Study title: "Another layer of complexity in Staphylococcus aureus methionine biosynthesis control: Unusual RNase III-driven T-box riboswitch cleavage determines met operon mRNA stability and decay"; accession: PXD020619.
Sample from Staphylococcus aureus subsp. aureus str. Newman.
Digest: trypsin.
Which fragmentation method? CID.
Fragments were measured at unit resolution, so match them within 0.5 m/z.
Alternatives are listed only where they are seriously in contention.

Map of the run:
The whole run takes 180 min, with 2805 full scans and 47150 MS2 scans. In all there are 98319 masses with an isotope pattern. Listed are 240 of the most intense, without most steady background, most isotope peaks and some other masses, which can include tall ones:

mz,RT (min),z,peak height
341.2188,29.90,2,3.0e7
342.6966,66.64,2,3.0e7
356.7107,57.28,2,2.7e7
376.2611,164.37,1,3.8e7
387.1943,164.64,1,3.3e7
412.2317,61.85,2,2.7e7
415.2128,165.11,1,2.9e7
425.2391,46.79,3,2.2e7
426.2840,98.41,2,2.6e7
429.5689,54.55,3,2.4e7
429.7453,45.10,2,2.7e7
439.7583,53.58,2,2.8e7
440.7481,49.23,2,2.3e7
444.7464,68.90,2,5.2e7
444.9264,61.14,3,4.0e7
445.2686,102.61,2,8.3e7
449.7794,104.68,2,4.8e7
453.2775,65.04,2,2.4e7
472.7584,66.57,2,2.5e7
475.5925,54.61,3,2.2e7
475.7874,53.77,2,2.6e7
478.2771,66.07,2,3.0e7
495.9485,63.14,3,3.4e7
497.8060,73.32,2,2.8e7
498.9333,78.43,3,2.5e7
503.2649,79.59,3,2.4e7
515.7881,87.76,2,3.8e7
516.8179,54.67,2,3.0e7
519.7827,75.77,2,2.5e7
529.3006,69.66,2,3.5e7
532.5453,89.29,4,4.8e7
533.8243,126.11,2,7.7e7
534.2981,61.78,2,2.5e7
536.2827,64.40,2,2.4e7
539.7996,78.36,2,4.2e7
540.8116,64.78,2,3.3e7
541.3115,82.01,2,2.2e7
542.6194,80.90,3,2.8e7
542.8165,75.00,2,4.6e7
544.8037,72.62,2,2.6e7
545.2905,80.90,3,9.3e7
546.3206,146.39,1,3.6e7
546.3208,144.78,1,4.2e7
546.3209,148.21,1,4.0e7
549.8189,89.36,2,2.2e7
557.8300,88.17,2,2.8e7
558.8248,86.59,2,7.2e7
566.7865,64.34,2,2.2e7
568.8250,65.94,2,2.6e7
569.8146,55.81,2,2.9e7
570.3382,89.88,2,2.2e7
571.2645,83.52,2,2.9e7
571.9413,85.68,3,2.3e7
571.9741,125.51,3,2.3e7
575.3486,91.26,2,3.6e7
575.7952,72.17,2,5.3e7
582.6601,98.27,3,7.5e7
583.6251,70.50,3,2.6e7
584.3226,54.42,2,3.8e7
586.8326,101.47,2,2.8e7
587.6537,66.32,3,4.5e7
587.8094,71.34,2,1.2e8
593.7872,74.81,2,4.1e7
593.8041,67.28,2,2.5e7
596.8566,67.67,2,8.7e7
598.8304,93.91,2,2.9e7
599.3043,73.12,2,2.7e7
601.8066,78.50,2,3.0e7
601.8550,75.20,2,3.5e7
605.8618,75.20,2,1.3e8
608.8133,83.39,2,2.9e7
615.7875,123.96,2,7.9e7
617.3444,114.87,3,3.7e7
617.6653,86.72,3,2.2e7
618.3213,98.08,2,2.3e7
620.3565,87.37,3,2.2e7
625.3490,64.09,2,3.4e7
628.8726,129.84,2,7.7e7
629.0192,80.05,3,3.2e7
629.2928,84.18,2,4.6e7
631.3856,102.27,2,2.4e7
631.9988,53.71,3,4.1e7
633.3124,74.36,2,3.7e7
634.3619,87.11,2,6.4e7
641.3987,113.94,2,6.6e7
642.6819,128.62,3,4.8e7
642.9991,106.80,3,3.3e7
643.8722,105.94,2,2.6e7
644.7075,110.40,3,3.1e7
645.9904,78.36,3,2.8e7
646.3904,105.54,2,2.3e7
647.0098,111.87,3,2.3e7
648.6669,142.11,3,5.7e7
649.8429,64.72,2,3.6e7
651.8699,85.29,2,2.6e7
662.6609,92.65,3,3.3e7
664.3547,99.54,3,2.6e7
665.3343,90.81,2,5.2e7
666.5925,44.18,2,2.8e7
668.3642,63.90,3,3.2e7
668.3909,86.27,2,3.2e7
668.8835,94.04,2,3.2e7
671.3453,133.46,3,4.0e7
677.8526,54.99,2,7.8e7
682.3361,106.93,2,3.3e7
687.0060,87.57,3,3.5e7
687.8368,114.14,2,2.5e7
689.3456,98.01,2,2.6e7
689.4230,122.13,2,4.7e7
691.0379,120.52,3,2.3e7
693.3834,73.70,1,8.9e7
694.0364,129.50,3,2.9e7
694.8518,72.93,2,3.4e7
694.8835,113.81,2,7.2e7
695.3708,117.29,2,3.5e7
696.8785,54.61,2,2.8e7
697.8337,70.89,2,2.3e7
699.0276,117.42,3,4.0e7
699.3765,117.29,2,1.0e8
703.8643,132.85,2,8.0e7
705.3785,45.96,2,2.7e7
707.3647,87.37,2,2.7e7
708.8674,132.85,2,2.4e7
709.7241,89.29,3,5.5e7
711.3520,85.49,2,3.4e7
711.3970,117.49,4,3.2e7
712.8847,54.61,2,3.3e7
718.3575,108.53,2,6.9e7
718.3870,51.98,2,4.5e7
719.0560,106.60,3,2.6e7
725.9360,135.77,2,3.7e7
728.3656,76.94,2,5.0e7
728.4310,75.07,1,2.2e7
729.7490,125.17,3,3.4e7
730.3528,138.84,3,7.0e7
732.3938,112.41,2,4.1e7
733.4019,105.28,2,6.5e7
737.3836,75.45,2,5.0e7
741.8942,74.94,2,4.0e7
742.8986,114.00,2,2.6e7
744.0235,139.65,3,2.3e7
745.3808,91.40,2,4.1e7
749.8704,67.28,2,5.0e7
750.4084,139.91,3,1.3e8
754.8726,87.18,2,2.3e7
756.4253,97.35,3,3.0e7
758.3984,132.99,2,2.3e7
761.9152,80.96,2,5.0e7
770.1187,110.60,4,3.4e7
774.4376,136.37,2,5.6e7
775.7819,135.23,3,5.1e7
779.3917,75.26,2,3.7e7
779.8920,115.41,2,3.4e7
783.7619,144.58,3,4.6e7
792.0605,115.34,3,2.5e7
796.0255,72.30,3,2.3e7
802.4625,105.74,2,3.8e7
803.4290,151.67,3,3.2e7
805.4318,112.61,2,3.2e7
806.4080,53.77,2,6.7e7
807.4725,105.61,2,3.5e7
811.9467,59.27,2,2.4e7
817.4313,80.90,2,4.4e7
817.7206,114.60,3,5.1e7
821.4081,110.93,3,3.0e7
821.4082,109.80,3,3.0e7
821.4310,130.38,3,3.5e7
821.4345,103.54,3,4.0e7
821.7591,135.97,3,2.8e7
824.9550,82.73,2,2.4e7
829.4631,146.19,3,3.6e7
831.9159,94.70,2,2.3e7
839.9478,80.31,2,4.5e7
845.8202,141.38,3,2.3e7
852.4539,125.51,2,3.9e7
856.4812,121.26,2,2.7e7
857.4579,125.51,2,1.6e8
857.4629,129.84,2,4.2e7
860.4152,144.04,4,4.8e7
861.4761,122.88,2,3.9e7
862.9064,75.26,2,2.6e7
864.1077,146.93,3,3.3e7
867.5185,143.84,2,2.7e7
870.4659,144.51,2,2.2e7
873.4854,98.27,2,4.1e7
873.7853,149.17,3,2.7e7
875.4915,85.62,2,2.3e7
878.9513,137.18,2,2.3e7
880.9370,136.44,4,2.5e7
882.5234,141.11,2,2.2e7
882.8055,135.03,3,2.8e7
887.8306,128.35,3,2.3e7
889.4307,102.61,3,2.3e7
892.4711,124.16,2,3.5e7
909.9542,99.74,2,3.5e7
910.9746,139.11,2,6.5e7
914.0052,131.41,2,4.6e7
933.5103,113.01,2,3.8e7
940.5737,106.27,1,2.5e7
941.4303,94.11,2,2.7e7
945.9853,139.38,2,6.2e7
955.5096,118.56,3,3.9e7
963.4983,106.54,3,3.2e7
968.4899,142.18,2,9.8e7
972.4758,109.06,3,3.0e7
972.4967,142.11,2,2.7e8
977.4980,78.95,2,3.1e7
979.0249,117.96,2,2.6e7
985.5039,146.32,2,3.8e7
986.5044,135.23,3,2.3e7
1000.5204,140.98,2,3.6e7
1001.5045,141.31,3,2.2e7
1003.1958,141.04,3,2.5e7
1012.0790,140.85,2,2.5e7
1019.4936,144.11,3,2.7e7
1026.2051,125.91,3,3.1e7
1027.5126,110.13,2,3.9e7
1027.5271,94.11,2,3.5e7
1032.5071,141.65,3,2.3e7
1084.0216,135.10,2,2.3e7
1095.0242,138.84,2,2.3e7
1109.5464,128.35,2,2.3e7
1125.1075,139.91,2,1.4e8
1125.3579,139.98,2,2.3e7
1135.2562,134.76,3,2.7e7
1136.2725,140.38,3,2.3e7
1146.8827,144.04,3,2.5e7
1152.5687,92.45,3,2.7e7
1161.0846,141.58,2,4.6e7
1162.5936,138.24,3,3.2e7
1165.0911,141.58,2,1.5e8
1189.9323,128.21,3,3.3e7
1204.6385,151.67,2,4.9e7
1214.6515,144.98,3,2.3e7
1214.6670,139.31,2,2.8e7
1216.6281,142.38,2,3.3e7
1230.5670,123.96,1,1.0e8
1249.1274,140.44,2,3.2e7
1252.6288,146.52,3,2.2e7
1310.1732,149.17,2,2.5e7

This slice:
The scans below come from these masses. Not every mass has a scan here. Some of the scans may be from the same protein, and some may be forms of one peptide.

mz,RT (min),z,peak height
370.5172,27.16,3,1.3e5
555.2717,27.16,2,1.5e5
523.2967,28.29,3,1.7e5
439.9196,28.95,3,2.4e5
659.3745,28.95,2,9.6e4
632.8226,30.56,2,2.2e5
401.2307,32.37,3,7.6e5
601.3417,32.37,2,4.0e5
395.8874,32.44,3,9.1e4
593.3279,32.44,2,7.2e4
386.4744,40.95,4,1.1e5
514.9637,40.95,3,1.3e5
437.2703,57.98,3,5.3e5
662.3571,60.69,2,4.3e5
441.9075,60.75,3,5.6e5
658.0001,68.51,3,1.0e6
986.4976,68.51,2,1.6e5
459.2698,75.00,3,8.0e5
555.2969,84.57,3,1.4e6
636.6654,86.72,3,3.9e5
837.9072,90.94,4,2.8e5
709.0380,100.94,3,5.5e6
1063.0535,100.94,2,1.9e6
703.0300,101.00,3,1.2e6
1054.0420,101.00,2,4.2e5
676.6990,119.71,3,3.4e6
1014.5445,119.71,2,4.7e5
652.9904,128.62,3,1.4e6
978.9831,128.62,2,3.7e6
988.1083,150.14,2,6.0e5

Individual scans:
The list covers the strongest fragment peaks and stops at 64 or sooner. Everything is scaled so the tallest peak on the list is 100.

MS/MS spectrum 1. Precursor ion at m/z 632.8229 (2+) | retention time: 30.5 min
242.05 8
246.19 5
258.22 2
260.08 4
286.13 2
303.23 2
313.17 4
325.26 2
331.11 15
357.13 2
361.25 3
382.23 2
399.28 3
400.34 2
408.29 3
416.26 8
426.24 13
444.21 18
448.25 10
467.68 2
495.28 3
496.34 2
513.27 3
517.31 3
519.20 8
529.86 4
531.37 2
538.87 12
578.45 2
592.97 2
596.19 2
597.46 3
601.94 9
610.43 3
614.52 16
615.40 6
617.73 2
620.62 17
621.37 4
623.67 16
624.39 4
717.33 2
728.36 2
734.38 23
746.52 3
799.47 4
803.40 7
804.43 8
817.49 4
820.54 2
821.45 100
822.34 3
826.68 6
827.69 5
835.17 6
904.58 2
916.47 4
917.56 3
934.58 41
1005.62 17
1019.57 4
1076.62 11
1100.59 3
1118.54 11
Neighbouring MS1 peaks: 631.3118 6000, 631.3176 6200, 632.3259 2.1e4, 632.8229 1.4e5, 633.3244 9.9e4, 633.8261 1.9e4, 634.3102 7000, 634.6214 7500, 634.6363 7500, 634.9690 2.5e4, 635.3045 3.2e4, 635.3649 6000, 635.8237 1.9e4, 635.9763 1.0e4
Possible peptides:
#1 TSAAISNTASDVK - secure
Fragment assignments:
mz,ion
246.19,y2 +VK
361.25,y3 +D
448.25,y4 +S
519.20,y5 +A
734.38,y7 +NT
821.45,y8 +S
934.58,y9 +I
1005.62,y10 +A
1076.62,y11 +A
538.87,y11++
260.08,b3 +TSA
331.11,b4 +A
444.21,b5 +I
531.37,b6 +S
746.52,b8 +NT
817.49,b9 +A
1019.57,b11 +SD
1118.54,b12 +V
717.33,y7-NH3
803.40,y8-H2O
804.43,y8-NH3
916.47,y9-H2O
242.05,b3-H2O
313.17,b4-H2O
426.24,b5-H2O
513.27,b6-H2O
728.36,b8-H2O
799.47,b9-H2O
1100.59,b12-H2O
303.23,a4
416.26,a5
623.67,precursor-H2O++
822.34,y8 M+1

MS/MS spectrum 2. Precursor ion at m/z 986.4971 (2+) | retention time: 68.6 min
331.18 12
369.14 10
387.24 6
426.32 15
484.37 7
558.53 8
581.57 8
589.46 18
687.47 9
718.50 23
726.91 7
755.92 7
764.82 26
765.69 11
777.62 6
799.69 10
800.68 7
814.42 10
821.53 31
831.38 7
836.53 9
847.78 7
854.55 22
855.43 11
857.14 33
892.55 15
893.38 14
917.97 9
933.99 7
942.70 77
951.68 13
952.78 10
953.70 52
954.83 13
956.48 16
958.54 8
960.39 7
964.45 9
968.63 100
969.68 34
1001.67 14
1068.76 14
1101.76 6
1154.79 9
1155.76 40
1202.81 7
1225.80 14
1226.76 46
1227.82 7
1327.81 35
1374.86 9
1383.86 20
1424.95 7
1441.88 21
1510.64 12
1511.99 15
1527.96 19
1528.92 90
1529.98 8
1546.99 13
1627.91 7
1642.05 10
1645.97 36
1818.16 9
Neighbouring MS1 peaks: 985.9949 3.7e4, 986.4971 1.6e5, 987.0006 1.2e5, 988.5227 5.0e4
Against scan 1, this peptide measures about 707.35 Da heavier. Recurring here: that scan's b4. Shifted by that mass: that scan's y2 to 953.70 (y8 here), y3 to 1068.76 (y9 here), y4 to 1155.76 (y10 here), y5 to 1226.76 (y11 here), y7 to 1441.88 (y13 here).
Possible peptides:
#1 TSAAISNTASDVK[+8.0142]EYVGDK[+8.0142] - secure
Fragment assignments:
mz,ion
589.46,y5
718.50,y6 +E
854.55,y7 +K[+8.0142]
953.70,y8 +V
1068.76,y9 +D
1155.76,y10 +S
1226.76,y11 +A
1327.81,y12 +T
1441.88,y13 +N
1528.92,y14 +S
1642.05,y15 +I
821.53,y15++
857.14,y16++ +A
892.55,y17++ +A
331.18,b4
1383.86,b14
1546.99,b15 +Y
1645.97,b16 +V
836.53,y7-H2O
1424.95,y13-NH3
755.92,y14-H2O++
1001.67,b11-H2O
1101.76,b12-NH3
1627.91,b16-H2O
426.32,y4 or b5-H2O
855.43,y7 M+1
954.83,y8 M+1
1227.82,y11 M+1

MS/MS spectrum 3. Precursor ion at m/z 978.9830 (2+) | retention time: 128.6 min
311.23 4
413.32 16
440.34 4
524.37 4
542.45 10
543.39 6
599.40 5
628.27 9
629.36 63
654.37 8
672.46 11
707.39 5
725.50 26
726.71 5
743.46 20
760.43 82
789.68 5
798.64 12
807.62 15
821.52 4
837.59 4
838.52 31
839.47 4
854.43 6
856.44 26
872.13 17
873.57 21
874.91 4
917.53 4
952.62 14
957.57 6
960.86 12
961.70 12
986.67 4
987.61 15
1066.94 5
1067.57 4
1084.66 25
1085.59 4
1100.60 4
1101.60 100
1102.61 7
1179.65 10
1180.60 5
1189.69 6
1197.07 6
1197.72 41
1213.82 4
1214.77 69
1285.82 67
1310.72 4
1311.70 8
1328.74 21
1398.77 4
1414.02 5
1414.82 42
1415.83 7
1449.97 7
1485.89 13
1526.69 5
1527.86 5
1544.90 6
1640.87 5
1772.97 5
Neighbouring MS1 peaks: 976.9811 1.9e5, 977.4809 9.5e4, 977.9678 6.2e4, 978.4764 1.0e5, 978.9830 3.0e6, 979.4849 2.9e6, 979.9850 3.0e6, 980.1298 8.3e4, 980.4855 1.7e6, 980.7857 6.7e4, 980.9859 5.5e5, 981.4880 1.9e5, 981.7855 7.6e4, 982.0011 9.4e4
Possible peptides:
#1 TIEQAEALNNIMSELDR[+10.0083] - secure
Fragment assignments:
mz,ion
413.32,y3 +LDR[+10.0083]
542.45,y4 +E
629.36,y5 +S
760.43,y6 +M
873.57,y7 +I
987.61,y8 +N
1101.60,y9 +N
1214.77,y10 +L
1285.82,y11 +A
1414.82,y12 +E
1485.89,y13 +A
807.62,y14++ +Q
872.13,y15++ +E
543.39,b5
672.46,b6 +E
743.46,b7 +A
1084.66,b10 +LNN
1197.72,b11 +I
1328.74,b12 +M
1415.83,b13 +S
1544.90,b14 +E
1772.97,b16 +LD
524.37,y4-H2O
798.64,y14-H2O++
654.37,b6-H2O
725.50,b7-H2O
838.52,b8-H2O
952.62,b9-H2O
1067.57,b10-NH3
1179.65,b11-H2O
1310.72,b12-H2O
1311.70,b12-NH3
1398.77,b13-NH3
1526.69,b14-H2O
1640.87,b15-NH3
856.44,b8 or y7-NH3
1085.59,b10 M+1
1102.61,y9 M+1
1180.60,b11-H2O M+1

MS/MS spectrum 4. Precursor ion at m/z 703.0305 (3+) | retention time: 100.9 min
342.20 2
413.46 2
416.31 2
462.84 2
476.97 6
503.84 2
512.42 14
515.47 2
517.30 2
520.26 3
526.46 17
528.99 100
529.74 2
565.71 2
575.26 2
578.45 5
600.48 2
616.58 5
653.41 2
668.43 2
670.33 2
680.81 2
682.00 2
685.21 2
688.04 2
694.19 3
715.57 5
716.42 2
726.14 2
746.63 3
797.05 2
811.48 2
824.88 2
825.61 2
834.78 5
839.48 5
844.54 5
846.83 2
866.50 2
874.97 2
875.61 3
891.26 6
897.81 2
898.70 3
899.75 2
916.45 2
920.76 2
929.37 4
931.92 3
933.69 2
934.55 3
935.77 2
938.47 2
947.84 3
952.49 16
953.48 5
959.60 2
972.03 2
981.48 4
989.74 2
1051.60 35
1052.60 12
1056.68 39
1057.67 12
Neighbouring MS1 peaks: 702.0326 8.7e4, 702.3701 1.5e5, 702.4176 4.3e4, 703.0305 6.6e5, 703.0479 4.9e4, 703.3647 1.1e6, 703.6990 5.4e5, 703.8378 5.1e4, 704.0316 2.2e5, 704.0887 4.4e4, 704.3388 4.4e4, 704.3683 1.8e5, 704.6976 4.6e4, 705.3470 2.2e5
Possible peptides:
#1 SYMDRGELVPDEVTVGIVK - secure
Fragment assignments:
mz,ion
515.47,y5
616.58,y6 +T
715.57,y7 +V
844.54,y8 +E
1056.68,y10 +PD
528.99,y10++
578.45,y11++ +V
839.48,b7
952.49,b8 +L
1051.60,b9 +V
526.46,b9++
746.63,b13++
874.97,b16++ +TVG
934.55,b8-H2O
716.42,y7 M+1
953.48,b8 M+1
1052.60,b9 M+1
1057.67,y10 M+1

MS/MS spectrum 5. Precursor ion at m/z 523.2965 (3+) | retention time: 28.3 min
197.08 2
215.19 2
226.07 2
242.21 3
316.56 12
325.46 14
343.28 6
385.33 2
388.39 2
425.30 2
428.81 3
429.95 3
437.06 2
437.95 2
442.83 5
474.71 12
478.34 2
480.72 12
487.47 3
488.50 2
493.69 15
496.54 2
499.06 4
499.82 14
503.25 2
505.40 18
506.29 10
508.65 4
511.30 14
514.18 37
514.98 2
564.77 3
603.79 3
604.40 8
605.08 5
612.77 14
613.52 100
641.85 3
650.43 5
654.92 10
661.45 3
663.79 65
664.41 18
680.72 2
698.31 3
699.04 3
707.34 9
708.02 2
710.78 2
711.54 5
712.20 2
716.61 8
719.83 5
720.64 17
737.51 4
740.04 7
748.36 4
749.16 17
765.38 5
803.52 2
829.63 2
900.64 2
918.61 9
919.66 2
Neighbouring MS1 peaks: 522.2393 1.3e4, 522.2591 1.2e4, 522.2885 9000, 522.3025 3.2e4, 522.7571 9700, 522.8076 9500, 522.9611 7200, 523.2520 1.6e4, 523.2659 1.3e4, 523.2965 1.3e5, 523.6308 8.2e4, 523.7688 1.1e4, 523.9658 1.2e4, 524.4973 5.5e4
Possible peptides:
#1 AGLTPNK[+8.0142]LDEK[+8.0142]TEK[+8.0142] - secure
Fragment assignments:
mz,ion
385.33,y3 +TEK[+8.0142]
650.43,y5 +EK[+8.0142]
765.38,y6 +D
613.52,y10++
663.79,y11++ +T
720.64,y12++ +L
480.72,y12+++
749.16,y13++ +G
499.82,y13+++
242.21,b3 +AGL
343.28,b4 +T
803.52,b8
918.61,b9 +D
707.34,b13++
604.40,y10-H2O++
654.92,y11-H2O++
919.66,b9 M+1

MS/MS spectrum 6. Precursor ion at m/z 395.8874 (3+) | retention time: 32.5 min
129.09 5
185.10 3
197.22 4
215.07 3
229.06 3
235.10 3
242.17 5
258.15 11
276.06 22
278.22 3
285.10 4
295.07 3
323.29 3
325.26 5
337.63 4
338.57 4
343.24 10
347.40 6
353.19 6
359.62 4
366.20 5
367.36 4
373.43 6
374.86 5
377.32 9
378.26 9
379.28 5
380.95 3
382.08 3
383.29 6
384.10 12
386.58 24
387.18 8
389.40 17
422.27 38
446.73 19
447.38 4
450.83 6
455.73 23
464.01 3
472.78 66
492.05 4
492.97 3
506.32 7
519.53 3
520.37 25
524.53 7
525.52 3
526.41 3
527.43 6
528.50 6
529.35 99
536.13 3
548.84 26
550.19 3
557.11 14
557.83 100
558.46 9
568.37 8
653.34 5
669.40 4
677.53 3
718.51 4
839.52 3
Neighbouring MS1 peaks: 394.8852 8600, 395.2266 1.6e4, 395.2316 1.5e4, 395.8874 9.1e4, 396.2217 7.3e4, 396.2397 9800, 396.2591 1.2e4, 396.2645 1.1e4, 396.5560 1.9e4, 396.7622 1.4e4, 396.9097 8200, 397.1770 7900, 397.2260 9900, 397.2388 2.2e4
Relative to scan 5, the neutral mass is about 382.23 Da lighter. Shared peaks include scan 5's b3 and b4. Moved by the same mass, divided by the ion's charge: scan 5's y10++ to 422.27 (y7++ here), y11++ to 472.78 (y8++ here), y12++ to 529.35 (y9++ here), y13++ to 557.83 (y10++ here).
Possible peptides:
#1 AGLTPNKLDEK - secure
Fragment assignments:
mz,ion
276.06,y2 +EK
422.27,y7++
472.78,y8++ +T
529.35,y9++ +L
557.83,y10++ +G
242.17,b3 +AGL
343.24,b4 +T
455.73,b9++
258.15,y2-H2O
548.84,y10-H2O++
389.40,b8-H2O++
446.73,b9-H2O++
520.37,b10++ or y9-H2O++

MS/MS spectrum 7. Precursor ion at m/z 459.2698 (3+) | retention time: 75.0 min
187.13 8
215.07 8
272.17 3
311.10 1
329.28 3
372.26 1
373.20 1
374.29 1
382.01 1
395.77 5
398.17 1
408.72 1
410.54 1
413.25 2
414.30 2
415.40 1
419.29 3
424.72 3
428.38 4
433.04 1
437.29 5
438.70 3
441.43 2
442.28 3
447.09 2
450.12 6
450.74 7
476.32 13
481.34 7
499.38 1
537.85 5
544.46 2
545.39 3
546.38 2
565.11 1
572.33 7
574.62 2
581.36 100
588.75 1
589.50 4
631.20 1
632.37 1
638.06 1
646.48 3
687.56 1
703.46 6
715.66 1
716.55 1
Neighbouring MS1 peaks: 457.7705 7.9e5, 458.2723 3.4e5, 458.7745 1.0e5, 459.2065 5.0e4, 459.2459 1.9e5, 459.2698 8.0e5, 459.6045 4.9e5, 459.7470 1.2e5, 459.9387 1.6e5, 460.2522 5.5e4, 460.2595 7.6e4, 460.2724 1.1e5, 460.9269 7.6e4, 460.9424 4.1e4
Possible peptides:
#1 TLSILVAHDLQR[+10.0083] - uncertain
Fragment assignments:
mz,ion
424.72,y7++
481.34,y8++ +L
537.85,y9++ +I
581.36,y10++ +S
215.07,b2 +TL
187.13,a2

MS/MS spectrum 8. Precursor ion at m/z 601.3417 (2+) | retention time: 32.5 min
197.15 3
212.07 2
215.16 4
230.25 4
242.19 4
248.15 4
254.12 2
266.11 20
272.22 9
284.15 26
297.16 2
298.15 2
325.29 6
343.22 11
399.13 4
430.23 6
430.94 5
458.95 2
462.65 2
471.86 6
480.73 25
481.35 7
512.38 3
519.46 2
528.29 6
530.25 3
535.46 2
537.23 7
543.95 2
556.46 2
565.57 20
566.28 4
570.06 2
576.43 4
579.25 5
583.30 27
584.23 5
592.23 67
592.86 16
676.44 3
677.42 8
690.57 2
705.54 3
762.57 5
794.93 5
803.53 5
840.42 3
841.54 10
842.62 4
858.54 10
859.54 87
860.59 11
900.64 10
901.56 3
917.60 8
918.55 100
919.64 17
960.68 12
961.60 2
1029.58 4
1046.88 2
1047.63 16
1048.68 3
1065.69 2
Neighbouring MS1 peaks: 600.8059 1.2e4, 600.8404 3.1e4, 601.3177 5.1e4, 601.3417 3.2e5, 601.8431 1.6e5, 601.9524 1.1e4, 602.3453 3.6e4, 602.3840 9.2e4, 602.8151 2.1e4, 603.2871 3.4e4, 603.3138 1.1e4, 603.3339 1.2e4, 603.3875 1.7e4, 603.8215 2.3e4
Against scan 6, this peptide measures about 16.03 Da heavier. The peaks in common include scan 6's b3 and b4. Shifted by that mass, divided by the ion's charge: that scan's y8++ to 480.73.
Possible peptides:
#1 AGLTPNK[+8.0142]LDEK[+8.0142] - secure
Fragment assignments:
mz,ion
284.15,y2 +EK[+8.0142]
399.13,y3 +D
512.38,y4 +L
762.57,y6 +NK[+8.0142]
859.54,y7 +P
960.68,y8 +T
480.73,y8++
242.19,b3 +AGL
343.22,b4 +T
690.57,b7 +PNK[+8.0142]
803.53,b8 +L
918.55,b9 +D
1047.63,b10 +E
266.11,y2-H2O
841.54,y7-H2O
900.64,b9-H2O
1029.58,b10-H2O
592.23,precursor-H2O++
842.62,y7-H2O M+1
860.59,y7 M+1
919.64,b9 M+1
961.60,y8 M+1
1048.68,b10 M+1

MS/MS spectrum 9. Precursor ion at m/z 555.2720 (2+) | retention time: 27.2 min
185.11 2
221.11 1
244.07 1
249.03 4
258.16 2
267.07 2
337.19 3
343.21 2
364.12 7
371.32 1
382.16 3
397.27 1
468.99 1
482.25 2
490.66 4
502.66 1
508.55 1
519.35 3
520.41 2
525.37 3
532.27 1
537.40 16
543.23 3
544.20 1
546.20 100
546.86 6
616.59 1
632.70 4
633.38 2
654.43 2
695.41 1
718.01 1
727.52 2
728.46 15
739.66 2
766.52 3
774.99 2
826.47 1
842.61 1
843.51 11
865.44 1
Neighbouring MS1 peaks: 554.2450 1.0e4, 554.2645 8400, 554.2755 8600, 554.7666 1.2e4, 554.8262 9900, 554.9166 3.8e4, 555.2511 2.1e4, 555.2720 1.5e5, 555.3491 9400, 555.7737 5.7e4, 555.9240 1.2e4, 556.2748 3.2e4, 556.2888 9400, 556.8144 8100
Possible peptides:
#1 EHDPAYIEK[+8.0142] - secure
Fragment assignments:
mz,ion
728.46,y6
843.51,y7 +D
490.66,y8++ +H
382.16,b3 +EHD
543.23,y4-NH3
249.03,b2-H2O
364.12,b3-H2O
546.20,precursor-H2O++
544.20,y4-NH3 M+1

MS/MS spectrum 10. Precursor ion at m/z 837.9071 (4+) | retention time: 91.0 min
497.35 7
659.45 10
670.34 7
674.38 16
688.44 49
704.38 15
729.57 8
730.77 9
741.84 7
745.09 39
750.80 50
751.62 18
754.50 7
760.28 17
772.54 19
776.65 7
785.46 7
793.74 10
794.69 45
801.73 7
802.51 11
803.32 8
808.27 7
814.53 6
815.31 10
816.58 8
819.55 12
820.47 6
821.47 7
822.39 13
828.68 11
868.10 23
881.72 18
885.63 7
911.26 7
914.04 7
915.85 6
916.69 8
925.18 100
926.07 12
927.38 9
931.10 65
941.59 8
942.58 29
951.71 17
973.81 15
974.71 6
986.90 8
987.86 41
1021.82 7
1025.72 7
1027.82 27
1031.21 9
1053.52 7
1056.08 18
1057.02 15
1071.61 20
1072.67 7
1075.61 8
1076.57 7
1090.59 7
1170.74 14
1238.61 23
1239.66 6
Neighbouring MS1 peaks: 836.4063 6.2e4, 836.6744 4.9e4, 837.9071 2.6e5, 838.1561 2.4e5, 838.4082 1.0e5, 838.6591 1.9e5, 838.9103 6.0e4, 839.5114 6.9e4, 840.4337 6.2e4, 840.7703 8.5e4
Possible peptides:
#1 R[+10.0083]IC[+57.0215]ESC[+57.0215]GTTYHLVFNPPK[+8.0142]VEGIC[+57.0215]DIDGGK[+8.0142] - secure
Fragment assignments:
mz,ion
497.35,y5
772.54,y7 +C[+57.0215]D
885.63,y8 +I
942.58,y9 +G
1071.61,y10 +E
1170.74,y11 +V
750.80,y14++ +PPK[+8.0142]
808.27,y15++ +N
881.72,y16++ +F
931.10,y17++ +V
987.86,y18++ +L
1056.08,y19++ +H
1075.61,b9
1238.61,b10 +Y
688.44,b11++ +H
745.09,b12++ +L
794.69,b13++ +V
868.10,b14++ +F
925.18,b15++ +N
973.81,b16++ +P
760.28,b19+++ +PK[+8.0142]V
822.39,b21+++ +EG
951.71,b24+++ +IC[+57.0215]D
1027.82,b26+++ +ID
1053.52,y10-H2O
1072.67,y10 M+1
1076.57,b9 M+1
1239.66,b10 M+1

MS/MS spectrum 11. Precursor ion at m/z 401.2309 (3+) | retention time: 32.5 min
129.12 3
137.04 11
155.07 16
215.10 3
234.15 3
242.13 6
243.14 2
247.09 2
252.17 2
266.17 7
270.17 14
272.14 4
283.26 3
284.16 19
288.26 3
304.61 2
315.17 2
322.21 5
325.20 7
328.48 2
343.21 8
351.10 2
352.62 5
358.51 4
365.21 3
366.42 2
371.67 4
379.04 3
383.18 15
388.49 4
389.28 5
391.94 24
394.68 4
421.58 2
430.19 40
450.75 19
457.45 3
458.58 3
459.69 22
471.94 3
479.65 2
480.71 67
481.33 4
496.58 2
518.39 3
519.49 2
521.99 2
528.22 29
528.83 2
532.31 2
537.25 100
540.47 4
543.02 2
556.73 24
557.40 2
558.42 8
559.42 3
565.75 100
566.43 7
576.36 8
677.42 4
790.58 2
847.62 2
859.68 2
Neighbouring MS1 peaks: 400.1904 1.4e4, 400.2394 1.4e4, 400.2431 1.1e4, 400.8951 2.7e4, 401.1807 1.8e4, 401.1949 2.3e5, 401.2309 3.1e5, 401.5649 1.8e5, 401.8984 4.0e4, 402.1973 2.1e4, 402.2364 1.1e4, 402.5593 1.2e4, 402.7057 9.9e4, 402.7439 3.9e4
Same neutral mass as scan 8, at another charge and at about the same time. The peaks in common include scan 8's b3, b4, y2 and y8++.
Possible peptides:
#1 AGLTPNK[+8.0142]LDEK[+8.0142] - secure
Fragment assignments:
mz,ion
155.07,y1 +K[+8.0142]
284.16,y2 +E
430.19,y7++
480.71,y8++ +T
537.25,y9++ +L
565.75,y10++ +G
129.12,b2 +AG
242.13,b3 +L
343.21,b4 +T
459.69,b9++
137.04,y1-H2O
266.17,y2-H2O
528.22,y9-H2O++
556.73,y10-H2O++
450.75,b9-H2O++

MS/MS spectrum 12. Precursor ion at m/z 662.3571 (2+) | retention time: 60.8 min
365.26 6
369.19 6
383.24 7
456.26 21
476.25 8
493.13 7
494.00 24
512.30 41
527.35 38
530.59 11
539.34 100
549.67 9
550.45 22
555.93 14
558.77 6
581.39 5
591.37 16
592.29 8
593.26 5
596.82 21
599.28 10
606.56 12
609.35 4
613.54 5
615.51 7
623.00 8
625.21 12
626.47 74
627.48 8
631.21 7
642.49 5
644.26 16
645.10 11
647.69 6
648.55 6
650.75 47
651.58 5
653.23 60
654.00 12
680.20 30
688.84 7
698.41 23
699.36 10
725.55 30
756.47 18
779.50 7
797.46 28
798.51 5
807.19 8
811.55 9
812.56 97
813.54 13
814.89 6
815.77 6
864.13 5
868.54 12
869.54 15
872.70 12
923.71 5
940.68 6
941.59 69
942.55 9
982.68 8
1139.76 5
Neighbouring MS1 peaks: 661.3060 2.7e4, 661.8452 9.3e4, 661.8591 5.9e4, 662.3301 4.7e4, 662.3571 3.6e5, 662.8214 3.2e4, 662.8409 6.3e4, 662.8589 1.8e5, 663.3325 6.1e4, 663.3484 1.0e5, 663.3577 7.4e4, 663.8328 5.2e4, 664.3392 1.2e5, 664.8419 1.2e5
Possible peptides:
#1 MDK[+8.0142]ESVVASLAR[+10.0083] - secure
Fragment assignments:
mz,ion
369.19,y3 +LAR[+10.0083]
456.26,y4 +S
527.35,y5 +A
626.47,y6 +V
725.55,y7 +V
812.56,y8 +S
941.59,y9 +E
539.34,y10++ +K[+8.0142]
596.82,y11++ +D
383.24,b3 +MDK[+8.0142]
512.30,b4 +E
599.28,b5 +S
698.41,b6 +V
797.46,b7 +V
868.54,b8 +A
1139.76,b11 +SLA
609.35,y6-NH3
923.71,y9-H2O
365.26,b3-H2O
581.39,b5-H2O
779.50,b7-H2O
653.23,precursor-H2O++
627.48,y6 M+1
699.36,b6 M+1
798.51,b7 M+1
813.54,y8 M+1
942.55,y9 M+1

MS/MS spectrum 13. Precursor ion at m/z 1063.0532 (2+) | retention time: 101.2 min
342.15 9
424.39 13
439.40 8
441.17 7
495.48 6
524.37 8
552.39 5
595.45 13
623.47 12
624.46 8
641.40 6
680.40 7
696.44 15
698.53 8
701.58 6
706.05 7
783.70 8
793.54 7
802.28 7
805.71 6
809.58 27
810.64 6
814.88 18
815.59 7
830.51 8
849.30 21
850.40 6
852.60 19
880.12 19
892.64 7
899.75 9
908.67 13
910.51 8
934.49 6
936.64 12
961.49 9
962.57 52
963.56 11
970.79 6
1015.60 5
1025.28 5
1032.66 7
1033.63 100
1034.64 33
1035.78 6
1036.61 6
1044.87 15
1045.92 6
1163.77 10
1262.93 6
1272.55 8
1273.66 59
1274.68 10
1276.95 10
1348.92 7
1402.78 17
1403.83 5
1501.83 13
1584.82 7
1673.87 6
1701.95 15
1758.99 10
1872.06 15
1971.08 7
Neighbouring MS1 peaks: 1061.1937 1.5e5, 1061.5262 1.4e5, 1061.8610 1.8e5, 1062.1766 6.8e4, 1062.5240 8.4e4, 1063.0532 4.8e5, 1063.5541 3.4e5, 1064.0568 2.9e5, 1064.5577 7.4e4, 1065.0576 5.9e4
Possible peptides:
#1 SYMDR[+10.0083]GELVPDEVTVGIVK[+8.0142] - secure
Fragment assignments:
mz,ion
424.39,y4
852.60,y8
1163.77,y11 +VPD
1276.95,y12 +L
849.30,b7
962.57,b8 +L
1273.66,b11 +VPD
1402.78,b12 +E
1501.83,b13 +V
1701.95,b15 +TV
1758.99,b16 +G
880.12,b16++
1872.06,b17 +I
936.64,b17++
1971.08,b18 +V
1584.82,b14-H2O
934.49,a8
1033.63,a9
1673.87,a15
850.40,b7 M+1
963.56,b8 M+1
1274.68,b11 M+1
1403.83,b12 M+1

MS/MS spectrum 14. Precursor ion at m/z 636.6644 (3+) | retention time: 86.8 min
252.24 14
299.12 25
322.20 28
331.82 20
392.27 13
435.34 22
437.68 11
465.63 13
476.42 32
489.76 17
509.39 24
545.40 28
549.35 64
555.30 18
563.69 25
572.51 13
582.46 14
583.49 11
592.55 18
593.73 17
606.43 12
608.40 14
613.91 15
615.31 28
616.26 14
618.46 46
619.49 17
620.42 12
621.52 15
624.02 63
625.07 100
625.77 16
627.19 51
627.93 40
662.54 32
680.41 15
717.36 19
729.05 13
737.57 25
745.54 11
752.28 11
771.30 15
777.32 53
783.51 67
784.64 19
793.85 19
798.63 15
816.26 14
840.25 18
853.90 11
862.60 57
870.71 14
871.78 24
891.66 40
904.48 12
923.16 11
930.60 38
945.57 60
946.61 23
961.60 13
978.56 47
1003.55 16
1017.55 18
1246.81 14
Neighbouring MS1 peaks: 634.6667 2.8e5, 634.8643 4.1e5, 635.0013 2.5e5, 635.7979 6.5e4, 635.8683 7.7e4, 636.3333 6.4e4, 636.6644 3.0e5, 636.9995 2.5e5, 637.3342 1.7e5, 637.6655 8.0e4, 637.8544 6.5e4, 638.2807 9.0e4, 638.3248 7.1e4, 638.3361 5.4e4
Possible peptides:
#1 R[+10.0083]PLVC[+57.0215]FFSNDLNIHR[+10.0083] - secure
Fragment assignments:
mz,ion
322.20,y2 +HR[+10.0083]
435.34,y3 +I
549.35,y4 +N
662.54,y5 +L
331.82,y5++
777.32,y6 +D
891.66,y7 +N
978.56,y8 +S
489.76,y8++
563.69,y9++ +F
871.78,y14++
476.42,b4
783.51,b6 +C[+57.0215]F
392.27,b6++
930.60,b7 +F
1017.55,b8 +S
509.39,b8++
1246.81,b10 +ND
624.02,b10++
680.41,b11++ +L
737.57,b12++ +N
793.85,b13++ +I
862.60,b14++ +H
961.60,y8-NH3
618.46,b5-H2O
608.40,a5
619.49,b5-H2O M+1
784.64,b6 M+1

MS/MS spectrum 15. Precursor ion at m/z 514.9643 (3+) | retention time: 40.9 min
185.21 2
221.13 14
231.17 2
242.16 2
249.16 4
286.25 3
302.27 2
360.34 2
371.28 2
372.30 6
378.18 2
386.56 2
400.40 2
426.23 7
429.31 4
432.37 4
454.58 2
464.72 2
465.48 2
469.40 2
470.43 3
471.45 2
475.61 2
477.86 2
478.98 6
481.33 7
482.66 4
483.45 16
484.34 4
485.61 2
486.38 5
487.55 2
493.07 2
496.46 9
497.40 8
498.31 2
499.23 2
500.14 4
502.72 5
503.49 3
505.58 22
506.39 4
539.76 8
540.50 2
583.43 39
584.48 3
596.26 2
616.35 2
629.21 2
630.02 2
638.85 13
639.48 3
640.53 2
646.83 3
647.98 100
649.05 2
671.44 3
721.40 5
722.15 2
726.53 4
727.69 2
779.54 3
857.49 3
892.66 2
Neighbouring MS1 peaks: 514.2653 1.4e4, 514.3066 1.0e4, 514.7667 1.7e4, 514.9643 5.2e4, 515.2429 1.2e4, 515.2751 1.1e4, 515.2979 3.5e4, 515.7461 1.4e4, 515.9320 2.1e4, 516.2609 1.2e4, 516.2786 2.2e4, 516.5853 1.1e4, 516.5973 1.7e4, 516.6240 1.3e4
Possible peptides:
#1 TFESIGK[+8.0142]PLPNR[+10.0083]R[+10.0083] - secure
Fragment assignments:
mz,ion
483.45,y8++
583.43,y10++ +SI
647.98,y11++ +E
721.40,y12++ +F
249.16,b2 +TF
638.85,y11-H2O++
221.13,a2
539.76,b10++ or y9++

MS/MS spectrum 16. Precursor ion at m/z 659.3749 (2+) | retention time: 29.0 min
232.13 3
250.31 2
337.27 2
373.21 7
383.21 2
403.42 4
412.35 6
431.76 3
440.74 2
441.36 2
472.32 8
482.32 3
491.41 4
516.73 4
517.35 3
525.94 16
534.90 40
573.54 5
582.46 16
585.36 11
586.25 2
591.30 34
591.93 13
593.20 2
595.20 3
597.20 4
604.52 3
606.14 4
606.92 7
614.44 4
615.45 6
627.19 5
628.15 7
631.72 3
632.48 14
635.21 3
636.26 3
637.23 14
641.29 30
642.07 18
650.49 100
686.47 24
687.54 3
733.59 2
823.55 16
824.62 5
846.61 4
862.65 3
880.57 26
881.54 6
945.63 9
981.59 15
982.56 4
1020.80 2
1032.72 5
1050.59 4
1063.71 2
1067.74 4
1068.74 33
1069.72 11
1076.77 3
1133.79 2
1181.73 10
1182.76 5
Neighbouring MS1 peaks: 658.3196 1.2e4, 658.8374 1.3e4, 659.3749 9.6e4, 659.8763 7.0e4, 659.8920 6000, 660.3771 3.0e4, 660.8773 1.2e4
Possible peptides:
#1 K[+8.0142]LSTGHTLVMGR[+10.0083] - secure
Fragment assignments:
mz,ion
373.21,y3 +MGR[+10.0083]
472.32,y4 +V
585.36,y5 +L
686.47,y6 +T
823.55,y7 +H
412.35,y7++
880.57,y8 +G
981.59,y9 +T
491.41,y9++
1068.74,y10 +S
534.90,y10++
1181.73,y11 +L
591.30,y11++
250.31,b2 +K[+8.0142]L
337.27,b3 +S
632.48,b6 +TGH
733.59,b7 +T
846.61,b8 +L
945.63,b9 +V
1076.77,b10 +M
1133.79,b11 +G
1050.59,y10-H2O
525.94,y10-H2O++
582.46,y11-H2O++
614.44,b6-H2O
615.45,b6-NH3
650.49,precursor-H2O++
586.25,y5 M+1
687.54,y6 M+1
824.62,y7 M+1
881.54,y8 M+1
982.56,y9 M+1
1069.72,y10 M+1
1182.76,y11 M+1

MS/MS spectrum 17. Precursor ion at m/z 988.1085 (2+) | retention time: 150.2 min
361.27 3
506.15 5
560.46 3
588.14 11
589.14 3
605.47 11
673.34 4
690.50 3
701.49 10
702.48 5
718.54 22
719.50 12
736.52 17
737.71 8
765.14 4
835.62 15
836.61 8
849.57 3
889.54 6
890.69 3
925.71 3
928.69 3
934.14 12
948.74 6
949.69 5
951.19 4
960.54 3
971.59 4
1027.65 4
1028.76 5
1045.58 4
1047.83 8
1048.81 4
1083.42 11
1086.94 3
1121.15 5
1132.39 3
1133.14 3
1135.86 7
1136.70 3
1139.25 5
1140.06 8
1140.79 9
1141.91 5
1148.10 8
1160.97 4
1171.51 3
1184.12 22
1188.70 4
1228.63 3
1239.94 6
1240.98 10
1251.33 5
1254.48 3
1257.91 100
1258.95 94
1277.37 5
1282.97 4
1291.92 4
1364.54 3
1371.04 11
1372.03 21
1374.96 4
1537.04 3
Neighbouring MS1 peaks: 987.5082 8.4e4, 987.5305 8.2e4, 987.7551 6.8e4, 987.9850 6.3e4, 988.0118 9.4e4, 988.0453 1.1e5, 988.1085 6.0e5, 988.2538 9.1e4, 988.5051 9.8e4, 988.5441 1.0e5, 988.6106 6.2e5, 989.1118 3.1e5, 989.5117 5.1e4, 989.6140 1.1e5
Possible peptides:
#1 FMINVLPIVLVPLIVER[+10.0083] - secure
Fragment assignments:
mz,ion
736.52,y6
835.62,y7 +V
948.74,y8 +L
1047.83,y9 +V
1160.97,y10 +I
1257.91,y11 +P
1371.04,y12 +L
605.47,b5
718.54,b6 +L
928.69,b8 +PI
1027.65,b9 +V
1140.79,b10 +L
1240.98,y11-NH3
701.49,b6-NH3
690.50,a6
702.48,b6-NH3 M+1
737.71,y6 M+1
836.61,y7 M+1
1048.81,y9 M+1
1141.91,b10 M+1
1258.95,y11 M+1

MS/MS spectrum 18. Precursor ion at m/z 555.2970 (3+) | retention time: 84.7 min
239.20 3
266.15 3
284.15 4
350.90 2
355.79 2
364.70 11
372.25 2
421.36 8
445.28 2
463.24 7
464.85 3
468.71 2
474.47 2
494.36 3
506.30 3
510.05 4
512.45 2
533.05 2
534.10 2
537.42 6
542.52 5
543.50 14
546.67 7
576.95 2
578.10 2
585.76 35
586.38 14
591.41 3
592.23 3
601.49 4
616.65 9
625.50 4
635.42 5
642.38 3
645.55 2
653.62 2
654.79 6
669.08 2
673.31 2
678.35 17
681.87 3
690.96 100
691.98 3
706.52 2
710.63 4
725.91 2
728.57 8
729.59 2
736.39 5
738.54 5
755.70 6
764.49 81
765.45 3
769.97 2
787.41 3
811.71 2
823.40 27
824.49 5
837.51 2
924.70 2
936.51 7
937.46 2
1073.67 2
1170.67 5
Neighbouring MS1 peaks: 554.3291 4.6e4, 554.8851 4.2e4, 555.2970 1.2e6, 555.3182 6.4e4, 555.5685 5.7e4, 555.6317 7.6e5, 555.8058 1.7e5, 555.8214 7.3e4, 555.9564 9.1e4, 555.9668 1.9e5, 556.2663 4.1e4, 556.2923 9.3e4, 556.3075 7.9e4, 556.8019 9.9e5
Possible peptides:
#1 K[+8.0142]FPIPHISTGDMFR[+10.0083] - secure
Fragment assignments:
mz,ion
463.24,y3 +MFR[+10.0083]
635.42,y5 +GD
736.39,y6 +T
823.40,y7 +S
936.51,y8 +I
537.42,y9++ +H
1170.67,y10 +P
585.76,y10++
642.38,y11++ +I
690.96,y12++ +P
764.49,y13++ +F
284.15,b2 +K[+8.0142]F
494.36,b4 +PI
591.41,b5 +P
728.57,b6 +H
364.70,b6++
421.36,b7++ +I
464.85,b8++ +S
601.49,b11++ +TGD
729.59,b6 M+1
824.49,y7 M+1
937.46,y8 M+1

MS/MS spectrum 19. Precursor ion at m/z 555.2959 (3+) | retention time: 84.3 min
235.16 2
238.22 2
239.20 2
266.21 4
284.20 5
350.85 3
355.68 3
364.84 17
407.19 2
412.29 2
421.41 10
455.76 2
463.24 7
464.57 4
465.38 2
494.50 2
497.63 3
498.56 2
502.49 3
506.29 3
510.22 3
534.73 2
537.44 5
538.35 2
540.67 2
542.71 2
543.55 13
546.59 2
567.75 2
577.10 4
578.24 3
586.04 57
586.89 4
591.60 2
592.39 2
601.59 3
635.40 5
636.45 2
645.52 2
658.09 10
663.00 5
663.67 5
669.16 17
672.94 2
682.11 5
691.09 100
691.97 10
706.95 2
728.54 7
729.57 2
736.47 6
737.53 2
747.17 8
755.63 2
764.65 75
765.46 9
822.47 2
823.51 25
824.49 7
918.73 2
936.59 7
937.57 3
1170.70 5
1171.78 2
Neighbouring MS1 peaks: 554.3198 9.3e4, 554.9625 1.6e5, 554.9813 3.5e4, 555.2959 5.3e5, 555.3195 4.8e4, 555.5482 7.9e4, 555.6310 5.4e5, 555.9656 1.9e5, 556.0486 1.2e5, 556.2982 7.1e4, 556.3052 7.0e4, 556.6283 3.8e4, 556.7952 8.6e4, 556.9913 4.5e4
Same precursor as scan 18 and at about the same time. Recurring here: scan 18's y6, y7, y8, y9++, y10, y10++, y12++ and y13++.
Possible peptides:
#1 K[+8.0142]FPIPHISTGDMFR[+10.0083] - secure
Fragment assignments:
mz,ion
635.40,y5
736.47,y6 +T
823.51,y7 +S
936.59,y8 +I
537.44,y9++ +H
1170.70,y10 +P
586.04,y10++
691.09,y12++ +PI
764.65,y13++ +F
284.20,b2 +K[+8.0142]F
494.50,b4 +PI
591.60,b5 +P
728.54,b6 +H
364.84,b6++
421.41,b7++ +I
601.59,b11++
266.21,b2-H2O
658.09,b12-H2O++
636.45,y5 M+1
729.57,b6 M+1
737.53,y6 M+1
824.49,y7 M+1
937.57,y8 M+1
1171.78,y10 M+1

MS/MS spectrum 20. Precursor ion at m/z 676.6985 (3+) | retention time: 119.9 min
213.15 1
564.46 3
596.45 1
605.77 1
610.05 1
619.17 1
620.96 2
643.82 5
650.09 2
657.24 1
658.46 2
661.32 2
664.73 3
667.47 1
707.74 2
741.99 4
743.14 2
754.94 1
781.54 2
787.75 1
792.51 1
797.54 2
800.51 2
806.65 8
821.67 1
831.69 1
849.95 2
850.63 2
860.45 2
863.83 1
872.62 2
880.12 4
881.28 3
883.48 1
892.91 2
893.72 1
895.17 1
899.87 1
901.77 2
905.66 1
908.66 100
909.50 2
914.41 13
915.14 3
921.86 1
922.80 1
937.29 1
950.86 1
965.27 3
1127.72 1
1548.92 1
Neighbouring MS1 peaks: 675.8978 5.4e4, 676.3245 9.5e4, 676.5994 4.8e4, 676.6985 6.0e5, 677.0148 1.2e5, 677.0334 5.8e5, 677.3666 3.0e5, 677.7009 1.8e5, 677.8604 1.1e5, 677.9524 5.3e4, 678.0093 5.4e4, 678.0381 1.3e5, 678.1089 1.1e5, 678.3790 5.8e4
Possible peptides:
#1 VIGFENQLPWHLPNDLK[+8.0142] - secure
Fragment assignments:
mz,ion
564.46,y9++
741.99,y12++ +NQL
806.65,y13++ +E
880.12,y14++ +F
908.66,y15++ +G
965.27,y16++ +I
643.82,y16+++

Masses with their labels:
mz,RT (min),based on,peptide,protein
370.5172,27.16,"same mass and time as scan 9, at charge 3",EHDPAYIEK[+8.0142],Uncharacterized protein (A0A0H3K7G8)
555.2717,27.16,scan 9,EHDPAYIEK[+8.0142],Uncharacterized protein (A0A0H3K7G8)
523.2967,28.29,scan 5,AGLTPNK[+8.0142]LDEK[+8.0142]TEK[+8.0142],Uncharacterized protein (A0A0H3K7G8)
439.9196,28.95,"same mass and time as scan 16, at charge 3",K[+8.0142]LSTGHTLVMGR[+10.0083],folA
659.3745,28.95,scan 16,K[+8.0142]LSTGHTLVMGR[+10.0083],folA
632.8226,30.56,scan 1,TSAAISNTASDVK,Uncharacterized protein (A0A0H3K7G8)
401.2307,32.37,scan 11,AGLTPNK[+8.0142]LDEK[+8.0142],Uncharacterized protein (A0A0H3K7G8)
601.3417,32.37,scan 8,AGLTPNK[+8.0142]LDEK[+8.0142],Uncharacterized protein (A0A0H3K7G8)
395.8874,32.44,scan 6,AGLTPNKLDEK,Uncharacterized protein (A0A0H3K7G8)
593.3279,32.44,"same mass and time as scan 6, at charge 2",AGLTPNKLDEK,Uncharacterized protein (A0A0H3K7G8)
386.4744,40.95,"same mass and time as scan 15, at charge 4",TFESIGK[+8.0142]PLPNR[+10.0083]R[+10.0083],folA
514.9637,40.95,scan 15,TFESIGK[+8.0142]PLPNR[+10.0083]R[+10.0083],folA
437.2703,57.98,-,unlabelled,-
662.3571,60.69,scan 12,MDK[+8.0142]ESVVASLAR[+10.0083],Uncharacterized protein (A0AA40JJY6)
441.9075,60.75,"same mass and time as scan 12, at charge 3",MDK[+8.0142]ESVVASLAR[+10.0083],Uncharacterized protein (A0AA40JJY6)
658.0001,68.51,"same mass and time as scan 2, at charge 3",TSAAISNTASDVK[+8.0142]EYVGDK[+8.0142],Uncharacterized protein (A0A0H3K7G8)
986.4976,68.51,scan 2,TSAAISNTASDVK[+8.0142]EYVGDK[+8.0142],Uncharacterized protein (A0A0H3K7G8)
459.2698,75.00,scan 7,TLSILVAHDLQR[+10.0083] (uncertain),"folA, if the peptide is right"
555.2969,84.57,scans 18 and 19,K[+8.0142]FPIPHISTGDMFR[+10.0083],adk
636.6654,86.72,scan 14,R[+10.0083]PLVC[+57.0215]FFSNDLNIHR[+10.0083],Uncharacterized protein (A0A0H3K8U2)
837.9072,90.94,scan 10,R[+10.0083]IC[+57.0215]ESC[+57.0215]GTTYHLVFNPPK[+8.0142]VEGIC[+57.0215]DIDGGK[+8.0142],adk
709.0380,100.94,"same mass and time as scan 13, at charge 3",SYMDR[+10.0083]GELVPDEVTVGIVK[+8.0142],adk
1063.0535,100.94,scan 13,SYMDR[+10.0083]GELVPDEVTVGIVK[+8.0142],adk
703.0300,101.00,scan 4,SYMDRGELVPDEVTVGIVK,adk
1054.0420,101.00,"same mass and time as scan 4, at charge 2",SYMDRGELVPDEVTVGIVK,adk
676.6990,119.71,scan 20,VIGFENQLPWHLPNDLK[+8.0142],folA
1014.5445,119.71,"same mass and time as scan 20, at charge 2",VIGFENQLPWHLPNDLK[+8.0142],folA
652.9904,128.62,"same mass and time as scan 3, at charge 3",TIEQAEALNNIMSELDR[+10.0083],adk
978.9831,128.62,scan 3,TIEQAEALNNIMSELDR[+10.0083],adk
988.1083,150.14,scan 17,FMINVLPIVLVPLIVER[+10.0083],Uncharacterized protein (A0A0H3K7G8)

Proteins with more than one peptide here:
- Scans 1, 2, 5, 6, 8, 9, 11 and 17: 6 peptides of Uncharacterized protein (NWMN_0651, A0A0H3K7G8). These scans cover residues 9-25, 48-66, 82-90 and 146-159 of its 227 residues.
- Scans 3, 4, 10, 13, 18 and 19: 4 peptides of Adenylate kinase (adk, P65201). These scans cover residues 23-36, 51-69, 89-105 and 128-156 of its 215 residues.
- Scans 15, 16 and 20: 3 peptides of Dihydrofolate reductase (folA, P0A017). These scans cover residues 14-30, 34-45 and 47-59 of its 159 residues. Scan 7 may belong here too.